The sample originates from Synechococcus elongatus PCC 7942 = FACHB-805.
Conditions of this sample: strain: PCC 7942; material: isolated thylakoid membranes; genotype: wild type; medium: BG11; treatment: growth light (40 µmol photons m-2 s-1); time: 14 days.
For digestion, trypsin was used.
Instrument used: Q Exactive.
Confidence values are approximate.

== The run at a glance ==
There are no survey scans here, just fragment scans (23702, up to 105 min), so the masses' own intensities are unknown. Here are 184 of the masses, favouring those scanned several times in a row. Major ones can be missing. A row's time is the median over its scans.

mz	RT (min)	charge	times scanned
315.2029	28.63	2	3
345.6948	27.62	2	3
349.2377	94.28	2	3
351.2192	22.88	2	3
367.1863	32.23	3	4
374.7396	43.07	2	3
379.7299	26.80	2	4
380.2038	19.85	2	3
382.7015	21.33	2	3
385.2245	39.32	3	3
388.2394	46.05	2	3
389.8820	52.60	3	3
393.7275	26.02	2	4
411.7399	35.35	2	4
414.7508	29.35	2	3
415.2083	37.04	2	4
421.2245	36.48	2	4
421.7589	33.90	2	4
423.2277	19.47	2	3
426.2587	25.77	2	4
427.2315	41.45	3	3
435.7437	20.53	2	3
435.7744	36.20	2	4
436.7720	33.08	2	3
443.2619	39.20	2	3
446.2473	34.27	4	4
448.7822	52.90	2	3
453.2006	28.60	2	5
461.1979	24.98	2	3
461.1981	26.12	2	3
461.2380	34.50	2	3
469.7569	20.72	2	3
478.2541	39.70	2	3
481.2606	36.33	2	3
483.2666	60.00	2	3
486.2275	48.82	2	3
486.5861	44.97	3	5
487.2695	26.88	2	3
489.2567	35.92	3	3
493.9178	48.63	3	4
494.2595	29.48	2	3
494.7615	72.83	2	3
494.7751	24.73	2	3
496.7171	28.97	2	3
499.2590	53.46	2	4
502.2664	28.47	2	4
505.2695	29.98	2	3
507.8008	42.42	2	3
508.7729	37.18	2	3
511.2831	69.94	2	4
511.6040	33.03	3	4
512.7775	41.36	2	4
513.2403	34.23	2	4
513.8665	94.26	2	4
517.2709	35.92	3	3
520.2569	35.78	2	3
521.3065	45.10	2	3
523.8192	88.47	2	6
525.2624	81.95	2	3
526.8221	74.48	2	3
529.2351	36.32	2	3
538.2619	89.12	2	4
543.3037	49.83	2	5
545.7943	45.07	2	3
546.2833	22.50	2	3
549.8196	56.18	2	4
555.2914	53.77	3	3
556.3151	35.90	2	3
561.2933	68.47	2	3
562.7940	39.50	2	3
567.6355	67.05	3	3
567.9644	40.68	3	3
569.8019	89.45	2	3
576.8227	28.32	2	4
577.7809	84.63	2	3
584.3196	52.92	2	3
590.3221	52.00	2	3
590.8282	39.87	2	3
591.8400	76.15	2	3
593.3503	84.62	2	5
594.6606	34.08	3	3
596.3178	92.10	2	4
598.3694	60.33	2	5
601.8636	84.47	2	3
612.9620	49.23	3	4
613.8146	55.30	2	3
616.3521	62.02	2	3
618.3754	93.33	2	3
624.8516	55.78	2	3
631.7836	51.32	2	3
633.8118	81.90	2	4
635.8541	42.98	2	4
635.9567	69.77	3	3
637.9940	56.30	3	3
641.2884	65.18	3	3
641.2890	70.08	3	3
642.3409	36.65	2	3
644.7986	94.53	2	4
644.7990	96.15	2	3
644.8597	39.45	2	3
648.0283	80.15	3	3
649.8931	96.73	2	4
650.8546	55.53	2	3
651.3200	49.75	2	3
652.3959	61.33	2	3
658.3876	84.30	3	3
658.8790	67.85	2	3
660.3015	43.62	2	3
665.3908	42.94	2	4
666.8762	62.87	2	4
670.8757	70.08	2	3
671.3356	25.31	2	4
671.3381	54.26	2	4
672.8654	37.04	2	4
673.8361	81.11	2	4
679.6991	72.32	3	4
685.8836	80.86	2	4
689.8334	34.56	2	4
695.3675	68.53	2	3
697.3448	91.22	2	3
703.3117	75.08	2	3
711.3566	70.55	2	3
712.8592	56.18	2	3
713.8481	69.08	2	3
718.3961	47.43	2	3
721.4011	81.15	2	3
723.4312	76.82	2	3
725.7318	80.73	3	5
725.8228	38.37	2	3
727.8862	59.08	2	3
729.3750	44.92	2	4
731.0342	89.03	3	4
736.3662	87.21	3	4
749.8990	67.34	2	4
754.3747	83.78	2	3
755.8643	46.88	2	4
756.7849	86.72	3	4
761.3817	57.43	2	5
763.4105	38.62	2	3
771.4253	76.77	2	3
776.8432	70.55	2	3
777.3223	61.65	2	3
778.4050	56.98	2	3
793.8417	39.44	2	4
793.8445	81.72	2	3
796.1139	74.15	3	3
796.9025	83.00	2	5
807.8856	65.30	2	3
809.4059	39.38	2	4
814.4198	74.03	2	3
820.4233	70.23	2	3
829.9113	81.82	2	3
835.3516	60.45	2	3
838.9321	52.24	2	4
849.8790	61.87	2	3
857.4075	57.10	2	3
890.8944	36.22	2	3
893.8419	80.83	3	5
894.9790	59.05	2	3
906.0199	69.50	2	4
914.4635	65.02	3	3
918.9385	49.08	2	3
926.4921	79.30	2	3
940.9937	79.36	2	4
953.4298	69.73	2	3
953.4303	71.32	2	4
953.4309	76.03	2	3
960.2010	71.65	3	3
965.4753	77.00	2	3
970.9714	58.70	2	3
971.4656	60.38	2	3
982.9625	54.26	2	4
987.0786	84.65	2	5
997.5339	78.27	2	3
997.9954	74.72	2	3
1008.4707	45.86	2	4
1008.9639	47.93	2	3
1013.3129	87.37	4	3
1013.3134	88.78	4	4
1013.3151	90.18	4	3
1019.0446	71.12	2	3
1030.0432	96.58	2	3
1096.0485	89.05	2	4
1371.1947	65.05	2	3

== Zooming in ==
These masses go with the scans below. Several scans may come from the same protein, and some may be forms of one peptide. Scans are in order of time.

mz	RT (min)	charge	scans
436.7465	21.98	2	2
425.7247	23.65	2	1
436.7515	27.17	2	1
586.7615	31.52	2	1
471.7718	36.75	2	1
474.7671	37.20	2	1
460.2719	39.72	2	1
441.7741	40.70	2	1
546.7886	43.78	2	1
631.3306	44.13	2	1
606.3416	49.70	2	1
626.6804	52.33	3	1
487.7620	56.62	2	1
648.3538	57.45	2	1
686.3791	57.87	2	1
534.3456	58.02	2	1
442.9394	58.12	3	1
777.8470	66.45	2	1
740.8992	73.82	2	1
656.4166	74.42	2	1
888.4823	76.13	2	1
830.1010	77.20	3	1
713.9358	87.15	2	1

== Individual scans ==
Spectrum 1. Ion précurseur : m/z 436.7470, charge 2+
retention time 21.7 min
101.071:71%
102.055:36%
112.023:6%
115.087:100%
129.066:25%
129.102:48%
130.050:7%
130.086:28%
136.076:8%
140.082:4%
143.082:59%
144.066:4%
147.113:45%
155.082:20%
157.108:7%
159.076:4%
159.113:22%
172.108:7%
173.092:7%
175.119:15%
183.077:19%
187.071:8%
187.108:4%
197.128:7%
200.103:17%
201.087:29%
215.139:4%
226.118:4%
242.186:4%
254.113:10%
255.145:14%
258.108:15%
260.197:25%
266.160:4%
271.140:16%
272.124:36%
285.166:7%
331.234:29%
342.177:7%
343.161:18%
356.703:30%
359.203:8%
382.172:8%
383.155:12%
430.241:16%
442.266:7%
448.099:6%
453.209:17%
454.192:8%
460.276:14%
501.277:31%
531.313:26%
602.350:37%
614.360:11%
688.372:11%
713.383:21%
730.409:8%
Fragment ions:
147.113  y1
260.197  y2
331.234  y3
460.276  y4
531.313  y5
266.160  y5 2+
602.350  y6
730.409  y7
143.082  b2
271.140  b3
342.177  b4
129.102  y1-H2O
130.086  y1-NH3
242.186  y2-H2O
442.266  y4-H2O
713.383  y7-NH3
356.703  y7-H2O 2+
254.113  b3-NH3
115.087  a2
172.108  int. AQ-CO
173.092  int. AE-CO
183.077  int. AE-H2O
200.103  int. AQ
201.087  int. AE
272.124  int. AAE
343.161  int. AAEA
101.071  imm. Q
102.055  imm. E
Peptide: AAQAAEALK
Certainty: 99%
Likely interfering peptide: AGQIAASPR, charge 2, m/z 435.74; its peaks: b2 129.066, y1 175.119, y3 359.203, y4 430.241, y5 501.277, y6 614.360

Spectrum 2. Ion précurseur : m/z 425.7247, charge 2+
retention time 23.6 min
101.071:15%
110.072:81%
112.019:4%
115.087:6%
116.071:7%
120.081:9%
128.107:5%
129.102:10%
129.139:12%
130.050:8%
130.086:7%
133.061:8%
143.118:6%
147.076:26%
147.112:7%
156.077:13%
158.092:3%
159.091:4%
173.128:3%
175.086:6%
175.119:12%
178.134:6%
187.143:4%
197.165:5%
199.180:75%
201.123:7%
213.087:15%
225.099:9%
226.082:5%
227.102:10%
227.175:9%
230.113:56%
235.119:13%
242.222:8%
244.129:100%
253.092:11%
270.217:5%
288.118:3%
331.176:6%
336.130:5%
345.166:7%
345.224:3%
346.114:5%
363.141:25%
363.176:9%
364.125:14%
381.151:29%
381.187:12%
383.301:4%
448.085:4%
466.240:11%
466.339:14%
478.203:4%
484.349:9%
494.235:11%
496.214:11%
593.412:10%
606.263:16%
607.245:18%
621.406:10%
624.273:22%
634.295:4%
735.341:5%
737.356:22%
Fragment ions:
147.076  y1
244.129  y2
381.187  y3
496.214  y4
624.273  y5
737.356  y6
227.175  b2
130.050  y1-NH3
227.102  y2-NH3
363.176  y3-H2O
478.203  y4-H2O
606.263  y5-H2O
607.245  y5-NH3
199.180  a2
225.099  int. DH-CO
235.119  int. HP
253.092  int. DH
381.151  int. QDH
494.235  int. LQDH
101.071  imm. Q
110.072  imm. H
Peptide: LLQDHPQ
Certainty: 99%

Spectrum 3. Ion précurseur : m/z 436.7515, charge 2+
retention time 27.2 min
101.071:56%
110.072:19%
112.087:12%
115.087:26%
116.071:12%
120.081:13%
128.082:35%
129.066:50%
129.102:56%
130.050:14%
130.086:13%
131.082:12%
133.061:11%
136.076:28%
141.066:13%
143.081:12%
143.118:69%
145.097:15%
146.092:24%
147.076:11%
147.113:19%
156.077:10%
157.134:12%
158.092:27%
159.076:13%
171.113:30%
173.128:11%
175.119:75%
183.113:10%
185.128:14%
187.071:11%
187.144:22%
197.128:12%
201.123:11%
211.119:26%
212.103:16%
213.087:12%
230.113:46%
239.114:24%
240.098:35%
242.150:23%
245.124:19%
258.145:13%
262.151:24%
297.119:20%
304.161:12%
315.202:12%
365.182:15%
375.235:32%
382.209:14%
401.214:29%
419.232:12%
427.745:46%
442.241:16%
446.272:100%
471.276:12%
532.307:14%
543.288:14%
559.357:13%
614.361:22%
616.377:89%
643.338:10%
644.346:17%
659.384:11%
Fragment ions:
175.119  y1
262.151  y2
375.235  y3
446.272  y4
559.357  y5
616.377  y6
158.092  y1-NH3
245.124  y2-NH3
239.114  b2-H2O
240.098  b2-NH3
297.119  b3-NH3
101.071  a1
427.745  precursor-H2O 2+
242.150  int. GIA
112.087  imm. R-NH3
Peptide: QQGIALSR
Certainty: 98%

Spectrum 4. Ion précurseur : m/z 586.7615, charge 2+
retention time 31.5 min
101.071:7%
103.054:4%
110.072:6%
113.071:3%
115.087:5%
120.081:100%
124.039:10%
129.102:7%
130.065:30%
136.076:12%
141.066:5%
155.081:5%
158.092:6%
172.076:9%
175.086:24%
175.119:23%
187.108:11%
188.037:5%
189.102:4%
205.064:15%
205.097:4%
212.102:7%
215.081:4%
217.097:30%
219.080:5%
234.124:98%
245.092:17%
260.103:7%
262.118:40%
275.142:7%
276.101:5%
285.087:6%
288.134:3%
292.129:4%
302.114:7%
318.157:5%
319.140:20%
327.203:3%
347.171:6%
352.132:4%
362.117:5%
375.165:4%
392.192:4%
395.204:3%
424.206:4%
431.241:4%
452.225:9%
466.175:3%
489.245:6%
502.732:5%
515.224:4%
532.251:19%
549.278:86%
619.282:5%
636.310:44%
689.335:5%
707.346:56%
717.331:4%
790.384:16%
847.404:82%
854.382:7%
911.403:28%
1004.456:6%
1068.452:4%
Fragment ions:
175.119  y1
395.204  y3
452.225  y4
549.278  y5
275.142  y5 2+
636.310  y6
707.346  y7
854.382  y8
911.403  y9
262.118  b2
319.140  b3
466.175  b4
158.092  y1-NH3
532.251  y5-NH3
619.282  y6-NH3
689.335  y7-H2O
790.384  y8-CH4SO
847.404  y9-CH4SO
245.092  b2-NH3
302.114  b3-NH3
234.124  a2
155.081  int. PG
205.064  int. GM[+15.9949]
205.097  int. FG
212.102  int. PGG
219.080  int. M[+15.9949]A
276.101  int. GM[+15.9949]A
352.132  int. FGM[+15.9949]
375.165  int. PGGY
120.081  imm. F
136.076  imm. Y
Peptide: NFGM[+15.9949]ASPGGYR
Certainty: 99%

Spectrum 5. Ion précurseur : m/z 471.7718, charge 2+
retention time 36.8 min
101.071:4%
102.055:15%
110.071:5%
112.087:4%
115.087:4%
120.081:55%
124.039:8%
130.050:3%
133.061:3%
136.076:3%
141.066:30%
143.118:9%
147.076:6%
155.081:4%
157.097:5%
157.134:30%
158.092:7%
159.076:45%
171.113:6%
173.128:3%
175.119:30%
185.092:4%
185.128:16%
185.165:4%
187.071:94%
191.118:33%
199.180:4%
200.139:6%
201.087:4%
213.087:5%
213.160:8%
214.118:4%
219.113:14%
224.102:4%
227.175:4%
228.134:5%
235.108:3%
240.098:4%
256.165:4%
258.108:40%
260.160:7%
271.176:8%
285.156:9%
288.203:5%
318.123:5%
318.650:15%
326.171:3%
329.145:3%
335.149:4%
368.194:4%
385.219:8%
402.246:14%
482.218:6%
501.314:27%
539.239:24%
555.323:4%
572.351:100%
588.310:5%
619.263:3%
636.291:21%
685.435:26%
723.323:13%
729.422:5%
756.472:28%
Fragment ions:
175.119  y1
288.203  y2
402.246  y3
501.314  y4
572.351  y5
685.435  y6
756.472  y7
187.071  b2
258.108  b3
158.092  y1-NH3
271.176  y2-NH3
385.219  y3-NH3
555.323  y5-NH3
240.098  b3-H2O
159.076  a2
143.118  int. AV-CO
157.134  int. AI-CO
171.113  int. AV
185.128  int. AI
200.139  int. NL-CO
201.087  int. EA
214.118  int. VN
228.134  int. NL
256.165  int. AIA
285.156  int. AVN
102.055  imm. E
112.087  imm. R-NH3
Peptide: GEAIAVNLR
Certainty: 99%

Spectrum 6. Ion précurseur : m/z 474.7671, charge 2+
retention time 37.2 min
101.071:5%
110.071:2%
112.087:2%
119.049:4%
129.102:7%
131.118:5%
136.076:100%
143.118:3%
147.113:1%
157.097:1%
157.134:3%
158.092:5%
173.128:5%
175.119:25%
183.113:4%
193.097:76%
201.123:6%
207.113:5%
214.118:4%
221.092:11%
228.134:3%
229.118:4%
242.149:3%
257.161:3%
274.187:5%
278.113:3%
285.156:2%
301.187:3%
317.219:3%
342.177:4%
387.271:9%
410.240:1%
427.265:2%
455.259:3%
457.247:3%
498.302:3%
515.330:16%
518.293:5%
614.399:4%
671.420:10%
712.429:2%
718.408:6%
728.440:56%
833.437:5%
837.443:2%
Fragment ions:
175.119  y1
274.187  y2
387.271  y3
515.330  y4
614.399  y5
671.420  y6
728.440  y7
221.092  b2
278.113  b3
158.092  y1-NH3
257.161  y2-NH3
498.302  y4-NH3
193.097  a2
129.102  int. GV-CO
157.097  int. GV
214.118  int. GGV
228.134  int. VQ
242.149  int. QL
285.156  int. GVQ
342.177  int. GGVQ
101.071  imm. Q
112.087  imm. R-NH3
136.076  imm. Y
Peptide: GYGGVQLVR
Certainty: 99%

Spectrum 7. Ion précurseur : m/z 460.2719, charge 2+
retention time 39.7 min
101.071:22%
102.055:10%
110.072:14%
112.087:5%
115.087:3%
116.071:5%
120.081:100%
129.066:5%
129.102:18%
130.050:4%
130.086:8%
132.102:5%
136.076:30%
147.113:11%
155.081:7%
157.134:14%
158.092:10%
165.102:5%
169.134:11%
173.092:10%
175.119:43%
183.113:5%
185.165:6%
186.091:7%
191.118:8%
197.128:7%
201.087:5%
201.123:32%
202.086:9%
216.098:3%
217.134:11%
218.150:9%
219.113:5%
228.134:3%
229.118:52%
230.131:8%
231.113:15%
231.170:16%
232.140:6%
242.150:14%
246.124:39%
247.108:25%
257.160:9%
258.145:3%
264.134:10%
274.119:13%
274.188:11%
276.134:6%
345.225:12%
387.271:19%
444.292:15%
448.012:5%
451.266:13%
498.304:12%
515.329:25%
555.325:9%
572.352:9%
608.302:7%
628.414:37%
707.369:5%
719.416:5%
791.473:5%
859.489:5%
Fragment ions:
175.119  y1
274.188  y2
387.271  y3
515.329  y4
628.414  y5
791.473  y6
158.092  y1-NH3
257.160  y2-NH3
498.304  y4-NH3
274.119  b2-H2O
101.071  a1
264.134  a2
451.266  precursor-H2O 2+
112.087  imm. R-NH3
136.076  imm. Y
Peptide: QYLQIVR
Certainty: 98%

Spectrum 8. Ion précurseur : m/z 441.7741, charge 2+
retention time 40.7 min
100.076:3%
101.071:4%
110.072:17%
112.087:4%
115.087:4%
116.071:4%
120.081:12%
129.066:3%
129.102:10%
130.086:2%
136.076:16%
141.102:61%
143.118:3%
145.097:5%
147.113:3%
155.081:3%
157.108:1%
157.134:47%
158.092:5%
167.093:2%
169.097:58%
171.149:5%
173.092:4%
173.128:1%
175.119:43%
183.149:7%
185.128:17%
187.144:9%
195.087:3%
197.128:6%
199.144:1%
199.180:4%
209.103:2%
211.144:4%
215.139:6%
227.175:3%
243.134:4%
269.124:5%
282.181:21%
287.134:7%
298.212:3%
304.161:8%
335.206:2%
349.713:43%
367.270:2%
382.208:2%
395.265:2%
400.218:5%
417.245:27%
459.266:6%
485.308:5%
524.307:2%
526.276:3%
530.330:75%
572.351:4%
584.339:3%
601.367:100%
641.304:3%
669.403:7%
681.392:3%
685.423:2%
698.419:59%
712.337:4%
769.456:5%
Fragment ions:
175.119  y1
304.161  y2
417.245  y3
530.330  y4
601.367  y5
698.419  y6
349.713  y6 2+
769.456  y7
185.128  b2
282.181  b3
157.108  y1-H2O
158.092  y1-NH3
287.134  y2-NH3
400.218  y3-NH3
584.339  y5-NH3
681.392  y6-NH3
335.206  b4-H2O
157.134  a2
141.102  int. AP-CO
169.097  int. AP
199.180  int. LL-CO
215.139  int. LE-CO
227.175  int. LL
243.134  int. LE
298.212  int. ALL
395.265  int. PALL
524.307  int. PALLE
112.087  imm. R-NH3
Peptide: LAPALLER
Certainty: 99%

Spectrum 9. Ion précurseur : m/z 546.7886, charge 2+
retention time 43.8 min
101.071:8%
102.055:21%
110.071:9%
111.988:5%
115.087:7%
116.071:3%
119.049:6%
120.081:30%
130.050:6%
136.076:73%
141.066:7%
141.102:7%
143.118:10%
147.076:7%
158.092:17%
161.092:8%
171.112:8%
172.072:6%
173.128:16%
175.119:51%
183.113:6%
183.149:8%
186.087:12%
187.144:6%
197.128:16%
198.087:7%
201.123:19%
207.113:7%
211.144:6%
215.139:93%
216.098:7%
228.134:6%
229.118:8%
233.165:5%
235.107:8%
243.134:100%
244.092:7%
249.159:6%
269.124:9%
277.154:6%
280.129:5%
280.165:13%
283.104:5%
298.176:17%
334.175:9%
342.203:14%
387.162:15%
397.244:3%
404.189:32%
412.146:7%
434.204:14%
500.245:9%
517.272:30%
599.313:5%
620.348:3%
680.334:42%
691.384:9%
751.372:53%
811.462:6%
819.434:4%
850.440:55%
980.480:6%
Fragment ions:
175.119  y1
404.189  y4
517.272  y5
680.334  y6
751.372  y7
850.440  y8
243.134  b2
342.203  b3
158.092  y1-NH3
387.162  y4-NH3
500.245  y5-NH3
215.139  a2
143.118  int. VA-CO
171.112  int. VA
201.123  int. EV-CO
207.113  int. AY-CO
228.134  int. LGG
229.118  int. EV
235.107  int. AY
249.159  int. YL-CO
277.154  int. YL
334.175  int. VAY
102.055  imm. E
136.076  imm. Y
Peptide: LEVAYLGGDR
Certainty: 99%

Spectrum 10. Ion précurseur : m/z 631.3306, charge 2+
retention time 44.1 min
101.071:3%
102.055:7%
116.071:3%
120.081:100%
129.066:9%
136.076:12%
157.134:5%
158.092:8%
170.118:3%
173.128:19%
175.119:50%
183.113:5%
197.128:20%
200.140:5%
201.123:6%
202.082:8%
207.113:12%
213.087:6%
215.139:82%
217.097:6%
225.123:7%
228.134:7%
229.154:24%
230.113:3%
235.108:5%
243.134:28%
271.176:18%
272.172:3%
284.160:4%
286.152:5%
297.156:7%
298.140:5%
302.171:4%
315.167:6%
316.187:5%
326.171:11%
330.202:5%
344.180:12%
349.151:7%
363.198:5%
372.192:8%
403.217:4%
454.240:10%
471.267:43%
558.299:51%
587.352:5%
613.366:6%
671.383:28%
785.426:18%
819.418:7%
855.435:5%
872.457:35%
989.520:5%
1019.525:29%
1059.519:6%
Fragment ions:
175.119  y1
471.267  y4
558.299  y5
671.383  y6
785.426  y7
872.457  y8
1019.525  y9
243.134  b2
158.092  y1-NH3
286.152  y2-NH3
454.240  y4-NH3
855.435  y8-NH3
225.123  b2-H2O
372.192  b3-H2O
102.055  a1
215.139  a2
173.128  int. LS-CO
183.113  int. LS-H2O
200.140  int. NL-CO
201.123  int. LS
202.082  int. SN
207.113  int. FS-CO
217.097  int. FS-H2O
228.134  int. NL
235.108  int. FS
297.156  int. PAQ
315.167  int. SNL
349.151  int. FSN
101.071  imm. Q
120.081  imm. F
Peptide: EIFSNLSPAQR
Certainty: 99%

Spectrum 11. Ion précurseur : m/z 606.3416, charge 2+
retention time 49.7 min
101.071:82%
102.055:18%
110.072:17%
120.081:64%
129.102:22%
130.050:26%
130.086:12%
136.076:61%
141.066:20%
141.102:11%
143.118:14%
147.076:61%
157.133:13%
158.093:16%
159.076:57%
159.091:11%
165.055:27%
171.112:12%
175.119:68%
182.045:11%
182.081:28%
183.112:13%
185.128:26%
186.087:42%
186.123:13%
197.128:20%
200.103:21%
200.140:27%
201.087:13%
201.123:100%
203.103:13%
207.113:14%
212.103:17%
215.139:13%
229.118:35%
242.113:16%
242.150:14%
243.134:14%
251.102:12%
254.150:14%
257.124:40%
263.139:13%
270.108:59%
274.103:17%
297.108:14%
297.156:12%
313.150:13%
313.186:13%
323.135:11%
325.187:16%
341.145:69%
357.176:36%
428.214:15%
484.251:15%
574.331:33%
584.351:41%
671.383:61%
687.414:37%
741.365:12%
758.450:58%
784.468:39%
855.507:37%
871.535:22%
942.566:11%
Fragment ions:
175.119  y1
584.351  y5
671.383  y6
784.468  y7
855.507  y8
229.118  b2
357.176  b3
428.214  b4
158.093  y1-NH3
201.123  a2
297.156  int. PAQ
313.186  int. LQA
101.071  imm. Q
Peptide: DLQALSPAQLR
Certainty: 99%

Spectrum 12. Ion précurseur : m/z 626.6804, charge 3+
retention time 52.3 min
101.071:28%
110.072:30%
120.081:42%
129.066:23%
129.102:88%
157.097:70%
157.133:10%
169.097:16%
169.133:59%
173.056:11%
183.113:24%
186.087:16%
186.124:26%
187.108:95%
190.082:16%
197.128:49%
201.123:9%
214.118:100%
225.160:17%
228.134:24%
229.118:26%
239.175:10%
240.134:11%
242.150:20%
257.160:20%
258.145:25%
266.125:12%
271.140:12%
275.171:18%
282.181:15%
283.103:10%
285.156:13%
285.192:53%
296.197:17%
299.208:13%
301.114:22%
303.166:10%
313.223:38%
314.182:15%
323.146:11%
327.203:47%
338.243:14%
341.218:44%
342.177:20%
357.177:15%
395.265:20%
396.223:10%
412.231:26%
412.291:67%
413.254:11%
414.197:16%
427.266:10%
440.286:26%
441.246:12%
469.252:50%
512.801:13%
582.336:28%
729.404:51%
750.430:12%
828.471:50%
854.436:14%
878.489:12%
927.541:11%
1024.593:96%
Fragment ions:
275.171  y2
412.231  y3
469.252  y4
582.336  y5
729.404  y6
828.471  y7
927.541  y8
1024.593  y9
512.801  y9 2+
157.097  b2
214.118  b3
441.246  b6
854.436  b10
257.160  y2-H2O
258.145  y2-NH3
129.102  a2
186.124  a3
413.254  a6
129.066  int. GA
169.133  int. PV-CO
173.056  int. DG
186.087  int. GQ
197.128  int. PV
201.123  int. LD-CO
228.134  int. VGA
229.118  int. LD
242.150  int. GAL
266.125  int. HQ
271.140  int. GGVG
285.156  int. GVGA
296.197  int. PVV
301.114  int. DGQ
323.146  int. GHQ
341.218  int. VGAL
357.177  int. GALD
414.197  int. LDGQ
101.071  imm. Q
110.072  imm. H
120.081  imm. F
Peptide: VGGVGALDGQPVVFLGHQK
Certainty: 99%

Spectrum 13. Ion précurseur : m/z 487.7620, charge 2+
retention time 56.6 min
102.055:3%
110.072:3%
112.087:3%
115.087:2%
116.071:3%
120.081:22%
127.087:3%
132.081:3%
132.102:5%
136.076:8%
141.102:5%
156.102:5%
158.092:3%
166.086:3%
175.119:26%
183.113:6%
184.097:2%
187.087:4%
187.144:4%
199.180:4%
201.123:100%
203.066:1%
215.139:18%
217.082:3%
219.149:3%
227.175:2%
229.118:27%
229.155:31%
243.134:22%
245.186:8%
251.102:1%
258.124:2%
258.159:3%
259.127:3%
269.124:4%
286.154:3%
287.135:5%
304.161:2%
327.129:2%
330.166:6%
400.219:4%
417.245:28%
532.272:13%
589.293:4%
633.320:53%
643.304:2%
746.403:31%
Fragment ions:
175.119  y1
304.161  y2
417.245  y3
532.272  y4
633.320  y5
746.403  y6
229.118  b2
158.092  y1-NH3
286.154  y2-H2O
287.135  y2-NH3
400.219  y3-NH3
258.124  y4-NH3 2+
201.123  a2
187.144  int. IT-CO
199.180  int. LI-CO
215.139  int. IT
217.082  int. TD
227.175  int. LI
243.134  int. LE
330.166  int. ITD
102.055  imm. E
112.087  imm. R-NH3
Peptide: DLITDLER
Certainty: 98%

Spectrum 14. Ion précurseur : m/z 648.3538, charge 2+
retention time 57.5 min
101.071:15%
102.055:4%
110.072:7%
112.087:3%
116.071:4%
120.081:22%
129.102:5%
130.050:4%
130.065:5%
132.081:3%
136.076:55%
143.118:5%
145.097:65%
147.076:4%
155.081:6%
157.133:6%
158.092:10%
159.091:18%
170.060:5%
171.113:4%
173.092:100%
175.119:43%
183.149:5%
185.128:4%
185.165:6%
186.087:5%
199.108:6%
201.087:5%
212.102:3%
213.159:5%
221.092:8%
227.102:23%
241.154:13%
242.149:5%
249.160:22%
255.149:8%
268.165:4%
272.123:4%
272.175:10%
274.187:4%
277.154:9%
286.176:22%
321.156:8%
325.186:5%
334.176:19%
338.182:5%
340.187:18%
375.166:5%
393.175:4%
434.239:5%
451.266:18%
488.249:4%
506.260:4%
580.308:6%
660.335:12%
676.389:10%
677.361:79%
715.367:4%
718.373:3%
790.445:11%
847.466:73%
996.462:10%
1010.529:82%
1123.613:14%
Fragment ions:
175.119  y1
338.182  y2
451.266  y3
580.308  y4
677.361  y5
790.445  y6
847.466  y7
1010.529  y8
1123.613  y9
173.092  b2
286.176  b3
506.260  b5
158.092  y1-NH3
321.156  y2-NH3
434.239  y3-NH3
660.335  y5-NH3
155.081  b2-H2O
268.165  b3-H2O
488.249  b5-H2O
145.097  a2
143.118  int. GL-CO
157.133  int. AI-CO
171.113  int. GL
185.128  int. AI
199.108  int. PE-CO
221.092  int. YG
227.102  int. PE
249.160  int. IY-CO
277.154  int. IY
334.176  int. IYG
340.187  int. LPE
102.055  imm. E
112.087  imm. R-NH3
136.076  imm. Y
Peptide: TAIYGLPELYR
Certainty: 99%

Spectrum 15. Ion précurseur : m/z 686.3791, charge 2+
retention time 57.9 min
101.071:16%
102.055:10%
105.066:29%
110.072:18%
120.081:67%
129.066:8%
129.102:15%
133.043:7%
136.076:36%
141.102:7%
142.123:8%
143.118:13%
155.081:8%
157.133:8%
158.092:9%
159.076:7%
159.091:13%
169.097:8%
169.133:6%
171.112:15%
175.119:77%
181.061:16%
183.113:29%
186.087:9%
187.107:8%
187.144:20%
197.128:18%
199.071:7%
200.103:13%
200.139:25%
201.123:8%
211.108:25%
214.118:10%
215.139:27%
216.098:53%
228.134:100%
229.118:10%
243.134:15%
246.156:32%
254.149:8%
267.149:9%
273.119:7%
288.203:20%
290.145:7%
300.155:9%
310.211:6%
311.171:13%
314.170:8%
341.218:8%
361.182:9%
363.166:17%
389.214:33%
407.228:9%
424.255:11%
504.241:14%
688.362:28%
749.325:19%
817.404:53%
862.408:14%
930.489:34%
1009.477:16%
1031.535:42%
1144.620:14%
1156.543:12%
Fragment ions:
175.119  y1
290.145  y2
389.214  y3
504.241  y4
688.362  y6
817.404  y7
930.489  y8
1031.535  y9
1144.620  y10
228.134  b2
341.218  b3
158.092  y1-NH3
273.119  y2-NH3
211.108  b2-NH3
424.255  b4-H2O
200.139  a2
300.155  int. AID
314.170  int. IEA
102.055  imm. E
Peptide: LNLTIEAIDVDR
Certainty: 99%

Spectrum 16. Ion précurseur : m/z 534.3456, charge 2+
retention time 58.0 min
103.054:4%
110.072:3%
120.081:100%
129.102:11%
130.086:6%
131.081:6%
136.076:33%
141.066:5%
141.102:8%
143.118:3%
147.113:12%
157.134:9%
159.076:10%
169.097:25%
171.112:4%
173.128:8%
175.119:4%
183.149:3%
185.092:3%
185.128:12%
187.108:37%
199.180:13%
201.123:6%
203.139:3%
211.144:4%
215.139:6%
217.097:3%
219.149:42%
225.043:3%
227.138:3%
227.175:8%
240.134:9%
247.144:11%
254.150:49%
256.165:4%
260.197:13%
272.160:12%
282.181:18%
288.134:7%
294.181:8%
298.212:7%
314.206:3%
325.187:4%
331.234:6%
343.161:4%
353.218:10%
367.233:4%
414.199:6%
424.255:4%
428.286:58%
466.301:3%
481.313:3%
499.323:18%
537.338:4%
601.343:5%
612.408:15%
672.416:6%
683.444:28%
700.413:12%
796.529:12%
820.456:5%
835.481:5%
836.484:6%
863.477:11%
Fragment ions:
147.113  y1
260.197  y2
331.234  y3
428.286  y4
499.323  y5
612.408  y6
683.444  y7
796.529  y8
159.076  b2
272.160  b3
129.102  y1-H2O
130.086  y1-NH3
314.206  y3-NH3
141.066  b2-H2O
254.150  b3-H2O
367.233  b4-H2O
131.081  a2
240.134  int. APA
256.165  int. ALA
282.181  int. LAP
298.212  int. LLA
353.218  int. ALAP
Peptide: ASLLALAPALK
Certainty: 99%

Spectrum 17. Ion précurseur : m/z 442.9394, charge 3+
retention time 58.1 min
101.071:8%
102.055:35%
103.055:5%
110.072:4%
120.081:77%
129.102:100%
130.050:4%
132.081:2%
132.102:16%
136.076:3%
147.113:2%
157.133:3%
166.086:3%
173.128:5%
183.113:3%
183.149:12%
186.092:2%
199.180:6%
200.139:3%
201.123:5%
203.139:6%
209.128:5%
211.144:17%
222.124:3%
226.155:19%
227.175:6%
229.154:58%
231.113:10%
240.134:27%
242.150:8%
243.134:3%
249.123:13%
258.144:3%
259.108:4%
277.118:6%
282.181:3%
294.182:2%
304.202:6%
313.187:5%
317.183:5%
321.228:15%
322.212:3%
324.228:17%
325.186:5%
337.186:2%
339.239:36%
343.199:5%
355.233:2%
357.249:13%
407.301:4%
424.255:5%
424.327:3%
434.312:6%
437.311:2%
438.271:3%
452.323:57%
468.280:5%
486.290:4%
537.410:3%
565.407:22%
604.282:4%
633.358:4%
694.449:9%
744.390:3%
Fragment ions:
132.102  y1
229.154  y2
357.249  y3
486.290  y4
633.358  y5
317.183  y5 2+
226.155  b2
339.239  b3
452.323  b4
565.407  b5
694.449  b6
211.144  y2-H2O
468.280  y4-H2O
744.390  y6-H2O
209.128  b2-NH3
321.228  b3-H2O
322.212  b3-NH3
434.312  b4-H2O
424.327  a4
537.410  a5
199.180  int. IL-CO
227.175  int. IL
240.134  int. EK-H2O
243.134  int. LE
249.123  int. EF-CO
258.144  int. EK
259.108  int. EF-H2O
277.118  int. EF
324.228  int. PIL
437.311  int. PILL
102.055  imm. E
120.081  imm. F
Peptide: KPILLEFEKPL
Certainty: 99%

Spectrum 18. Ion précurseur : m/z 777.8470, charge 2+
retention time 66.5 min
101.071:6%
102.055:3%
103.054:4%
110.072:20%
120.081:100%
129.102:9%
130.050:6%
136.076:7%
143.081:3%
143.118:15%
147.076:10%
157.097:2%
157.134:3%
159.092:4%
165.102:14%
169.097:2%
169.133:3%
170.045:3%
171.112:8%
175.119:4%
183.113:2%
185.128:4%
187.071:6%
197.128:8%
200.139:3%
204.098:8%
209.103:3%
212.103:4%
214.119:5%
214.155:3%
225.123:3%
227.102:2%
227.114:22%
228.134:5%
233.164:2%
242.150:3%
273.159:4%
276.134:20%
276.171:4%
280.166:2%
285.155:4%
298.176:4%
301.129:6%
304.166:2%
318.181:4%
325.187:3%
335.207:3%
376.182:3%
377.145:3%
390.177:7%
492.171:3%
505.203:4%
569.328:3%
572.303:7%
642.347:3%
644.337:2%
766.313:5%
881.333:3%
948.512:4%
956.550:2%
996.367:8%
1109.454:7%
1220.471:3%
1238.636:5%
Fragment ions:
227.114  y2
390.177  y3
505.203  y4
766.313  y6
881.333  y7
996.367  y8
1109.454  y9
171.112  b2
318.181  b3
209.103  y2-H2O
143.118  a2
214.155  int. QL-CO
242.150  int. QL
276.134  int. FQ
301.129  int. YH
377.145  int. DFN
492.171  int. DDFN
101.071  imm. Q
110.072  imm. H
120.081  imm. F
136.076  imm. Y
Peptide: GLFQLDDFNDYHA
Certainty: 99%

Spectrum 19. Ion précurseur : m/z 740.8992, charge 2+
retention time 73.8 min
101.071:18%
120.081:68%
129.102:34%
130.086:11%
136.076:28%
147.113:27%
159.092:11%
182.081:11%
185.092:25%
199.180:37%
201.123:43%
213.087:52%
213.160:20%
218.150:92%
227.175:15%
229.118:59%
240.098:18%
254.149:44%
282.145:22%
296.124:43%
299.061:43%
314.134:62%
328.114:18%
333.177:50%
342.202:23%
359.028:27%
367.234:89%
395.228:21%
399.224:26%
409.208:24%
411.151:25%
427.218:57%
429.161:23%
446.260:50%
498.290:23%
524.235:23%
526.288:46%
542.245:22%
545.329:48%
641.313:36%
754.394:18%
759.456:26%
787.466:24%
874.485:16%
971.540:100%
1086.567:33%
Fragment ions:
147.113  y1
218.150  y2
333.177  y3
446.260  y4
545.329  y5
759.456  y7
874.485  y8
971.540  y9
1086.567  y10
282.145  b3
395.228  b4
129.102  y1-H2O
130.086  y1-NH3
201.123  y2-NH3
254.149  a3
367.234  a4
296.124  int. PDT-H2O
314.134  int. PDT
328.114  int. DPD
342.202  int. LID
399.224  int. GLID
427.218  int. PDTI
429.161  int. DPDT
526.288  int. PDTIV
101.071  imm. Q
Peptide: [-17.0265]-QGLIDPDTIVIDAK
Certainty: 99%

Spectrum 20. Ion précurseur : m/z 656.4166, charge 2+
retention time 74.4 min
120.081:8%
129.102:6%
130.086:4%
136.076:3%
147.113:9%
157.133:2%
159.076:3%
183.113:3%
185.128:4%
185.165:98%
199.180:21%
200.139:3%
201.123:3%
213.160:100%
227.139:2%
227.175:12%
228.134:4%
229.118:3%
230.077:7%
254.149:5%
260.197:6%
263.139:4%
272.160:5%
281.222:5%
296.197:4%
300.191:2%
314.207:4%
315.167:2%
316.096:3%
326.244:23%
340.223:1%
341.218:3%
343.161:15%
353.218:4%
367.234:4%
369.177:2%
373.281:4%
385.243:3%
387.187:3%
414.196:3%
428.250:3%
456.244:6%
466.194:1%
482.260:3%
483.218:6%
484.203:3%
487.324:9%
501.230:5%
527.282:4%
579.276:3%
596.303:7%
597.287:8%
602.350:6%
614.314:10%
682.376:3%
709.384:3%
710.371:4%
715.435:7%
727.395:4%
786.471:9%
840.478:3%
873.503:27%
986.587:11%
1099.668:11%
Fragment ions:
147.113  y1
260.197  y2
373.281  y3
487.324  y4
602.350  y5
715.435  y6
786.471  y7
873.503  y8
986.587  y9
1099.668  y10
213.160  b2
326.244  b3
129.102  y1-H2O
130.086  y1-NH3
428.250  y8-H2O 2+
185.165  a2
157.133  int. AI-CO
159.076  int. SA
183.113  int. LS-H2O
185.128  int. AI
199.180  int. LL-CO
200.139  int. NL-CO
201.123  int. LS
227.175  int. LL
228.134  int. NL
229.118  int. ID
230.077  int. DN
254.149  int. LSA-H2O
272.160  int. LSA
296.197  int. LLS-H2O
314.207  int. LLS
341.218  int. NLI
343.161  int. IDN
385.243  int. LLSA
387.187  int. SAID
414.196  int. AIDN
456.244  int. IDNL
Peptide: IVLLSAIDNLIK
Certainty: 99%

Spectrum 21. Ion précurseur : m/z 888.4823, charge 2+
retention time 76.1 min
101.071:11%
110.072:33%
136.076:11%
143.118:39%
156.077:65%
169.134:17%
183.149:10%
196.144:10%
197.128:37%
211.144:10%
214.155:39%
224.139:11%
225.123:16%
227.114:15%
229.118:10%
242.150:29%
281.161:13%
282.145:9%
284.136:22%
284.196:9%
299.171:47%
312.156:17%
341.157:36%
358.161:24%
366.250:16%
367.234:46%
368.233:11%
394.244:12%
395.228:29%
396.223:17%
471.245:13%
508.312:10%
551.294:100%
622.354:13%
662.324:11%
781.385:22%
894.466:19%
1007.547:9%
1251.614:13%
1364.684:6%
Fragment ions:
156.077  y1
227.114  y2
284.136  y3
341.157  y4
551.294  y6
781.385  y8
894.466  y9
1007.547  y10
1251.614  y12
242.150  b2
299.171  b3
662.324  y7-H2O
224.139  b2-H2O
225.123  b2-NH3
281.161  b3-H2O
282.145  b3-NH3
394.244  b4-H2O
395.228  b4-NH3
508.312  b5-NH3
622.354  b6-H2O
101.071  a1
214.155  a2
183.149  int. PL-CO
211.144  int. PL
229.118  int. LD
284.196  int. LGI
358.161  int. LDE
396.223  int. PLGGA
471.245  int. ILDE
110.072  imm. H
Peptide: QLGILDEIITEPLGGAH
Certainty: 99%

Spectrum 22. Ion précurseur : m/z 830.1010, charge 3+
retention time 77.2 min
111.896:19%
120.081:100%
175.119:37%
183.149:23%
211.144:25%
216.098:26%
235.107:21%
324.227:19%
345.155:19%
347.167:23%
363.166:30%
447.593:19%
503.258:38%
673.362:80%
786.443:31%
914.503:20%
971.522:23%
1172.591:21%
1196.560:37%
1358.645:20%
Fragment ions:
175.119  y1
347.167  y3
503.258  y5
673.362  y7
786.443  y8
914.503  y10
971.522  y11
1172.591  y14
1358.645  y16
235.107  b2
183.149  int. PI-CO
211.144  int. PI
324.227  int. PIL
120.081  imm. F
Peptide: FSVPILC[+57.0215]TVIGEGGSGGALGIGVGDR
Certainty: 90%

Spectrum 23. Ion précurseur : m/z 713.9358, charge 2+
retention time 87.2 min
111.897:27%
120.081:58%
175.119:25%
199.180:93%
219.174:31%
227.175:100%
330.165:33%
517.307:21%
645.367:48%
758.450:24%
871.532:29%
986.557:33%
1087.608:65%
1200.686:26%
Fragment ions:
175.119  y1
517.307  y5
645.367  y6
758.450  y7
871.532  y8
986.557  y9
1087.608  y10
1200.686  y11
227.175  b2
199.180  a2
330.165  int. ITD
Peptide: LLITDLIQALSAR
Certainty: 99%

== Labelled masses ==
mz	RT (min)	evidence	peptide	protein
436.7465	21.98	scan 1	AAQAAEALK	accA
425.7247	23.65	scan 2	LLQDHPQ	argC
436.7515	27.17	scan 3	QQGIALSR	Uncharacterized protein SEC0011 (Q8KPU7)
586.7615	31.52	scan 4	NFGM[+15.9949]ASPGGYR	accA
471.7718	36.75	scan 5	GEAIAVNLR	accA
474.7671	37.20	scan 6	GYGGVQLVR	argC
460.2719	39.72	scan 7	QYLQIVR	Heat shock protein DnaJ-like (Q31Q25)
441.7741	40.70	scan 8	LAPALLER	argC
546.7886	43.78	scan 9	LEVAYLGGDR	argC
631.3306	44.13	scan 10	EIFSNLSPAQR	accA
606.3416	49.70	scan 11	DLQALSPAQLR	accA
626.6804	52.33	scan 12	VGGVGALDGQPVVFLGHQK	accA
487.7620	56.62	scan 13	DLITDLER	Uncharacterized protein SEC0011 (Q8KPU7)
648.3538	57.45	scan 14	TAIYGLPELYR	argC
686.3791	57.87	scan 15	LNLTIEAIDVDR	argC
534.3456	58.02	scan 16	ASLLALAPALK	argC
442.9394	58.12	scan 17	KPILLEFEKPL	accA
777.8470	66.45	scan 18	GLFQLDDFNDYHA	Heat shock protein DnaJ-like (Q31Q25)
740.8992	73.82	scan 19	[-17.0265]-QGLIDPDTIVIDAK	argC
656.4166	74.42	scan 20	IVLLSAIDNLIK	argC
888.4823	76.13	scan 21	QLGILDEIITEPLGGAH	accA
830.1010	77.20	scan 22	FSVPILC[+57.0215]TVIGEGGSGGALGIGVGDR	accA
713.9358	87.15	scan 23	LLITDLIQALSAR	Uncharacterized protein SEC0011 (Q8KPU7)

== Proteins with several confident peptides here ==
- Scans 1, 4, 5, 10, 11, 12, 17, 21 and 22: 9 peptides of Acetyl-coenzyme A carboxylase carboxyl transferase subunit alpha (accA, Q54766). These scans cover residues 8-18, 56-66, 105-123, 134-144, 181-189, 194-219, 247-255, 263-279 and 299-309 of its 327 residues.
- Scans 2, 6, 8, 9, 14, 15, 16, 19 and 20: 9 peptides of N-acetyl-gamma-glutamyl-phosphate reductase (argC, Q31NA6). These scans cover residues 16-41, 58-69, 89-96, 131-141, 159-183 and 312-323 of its 352 residues.
- Scans 3, 13 and 23: 3 peptides of Uncharacterized protein SEC0011 (SEC0011, Q8KPU7). These scans cover residues 47-54, 87-94 and 111-123 of its 183 residues.
- Scans 7 and 18: 2 peptides of Heat shock protein DnaJ-like (Synpcc7942_0812, Q31Q25). These scans cover residues 8-20 and 36-42 of its 306 residues.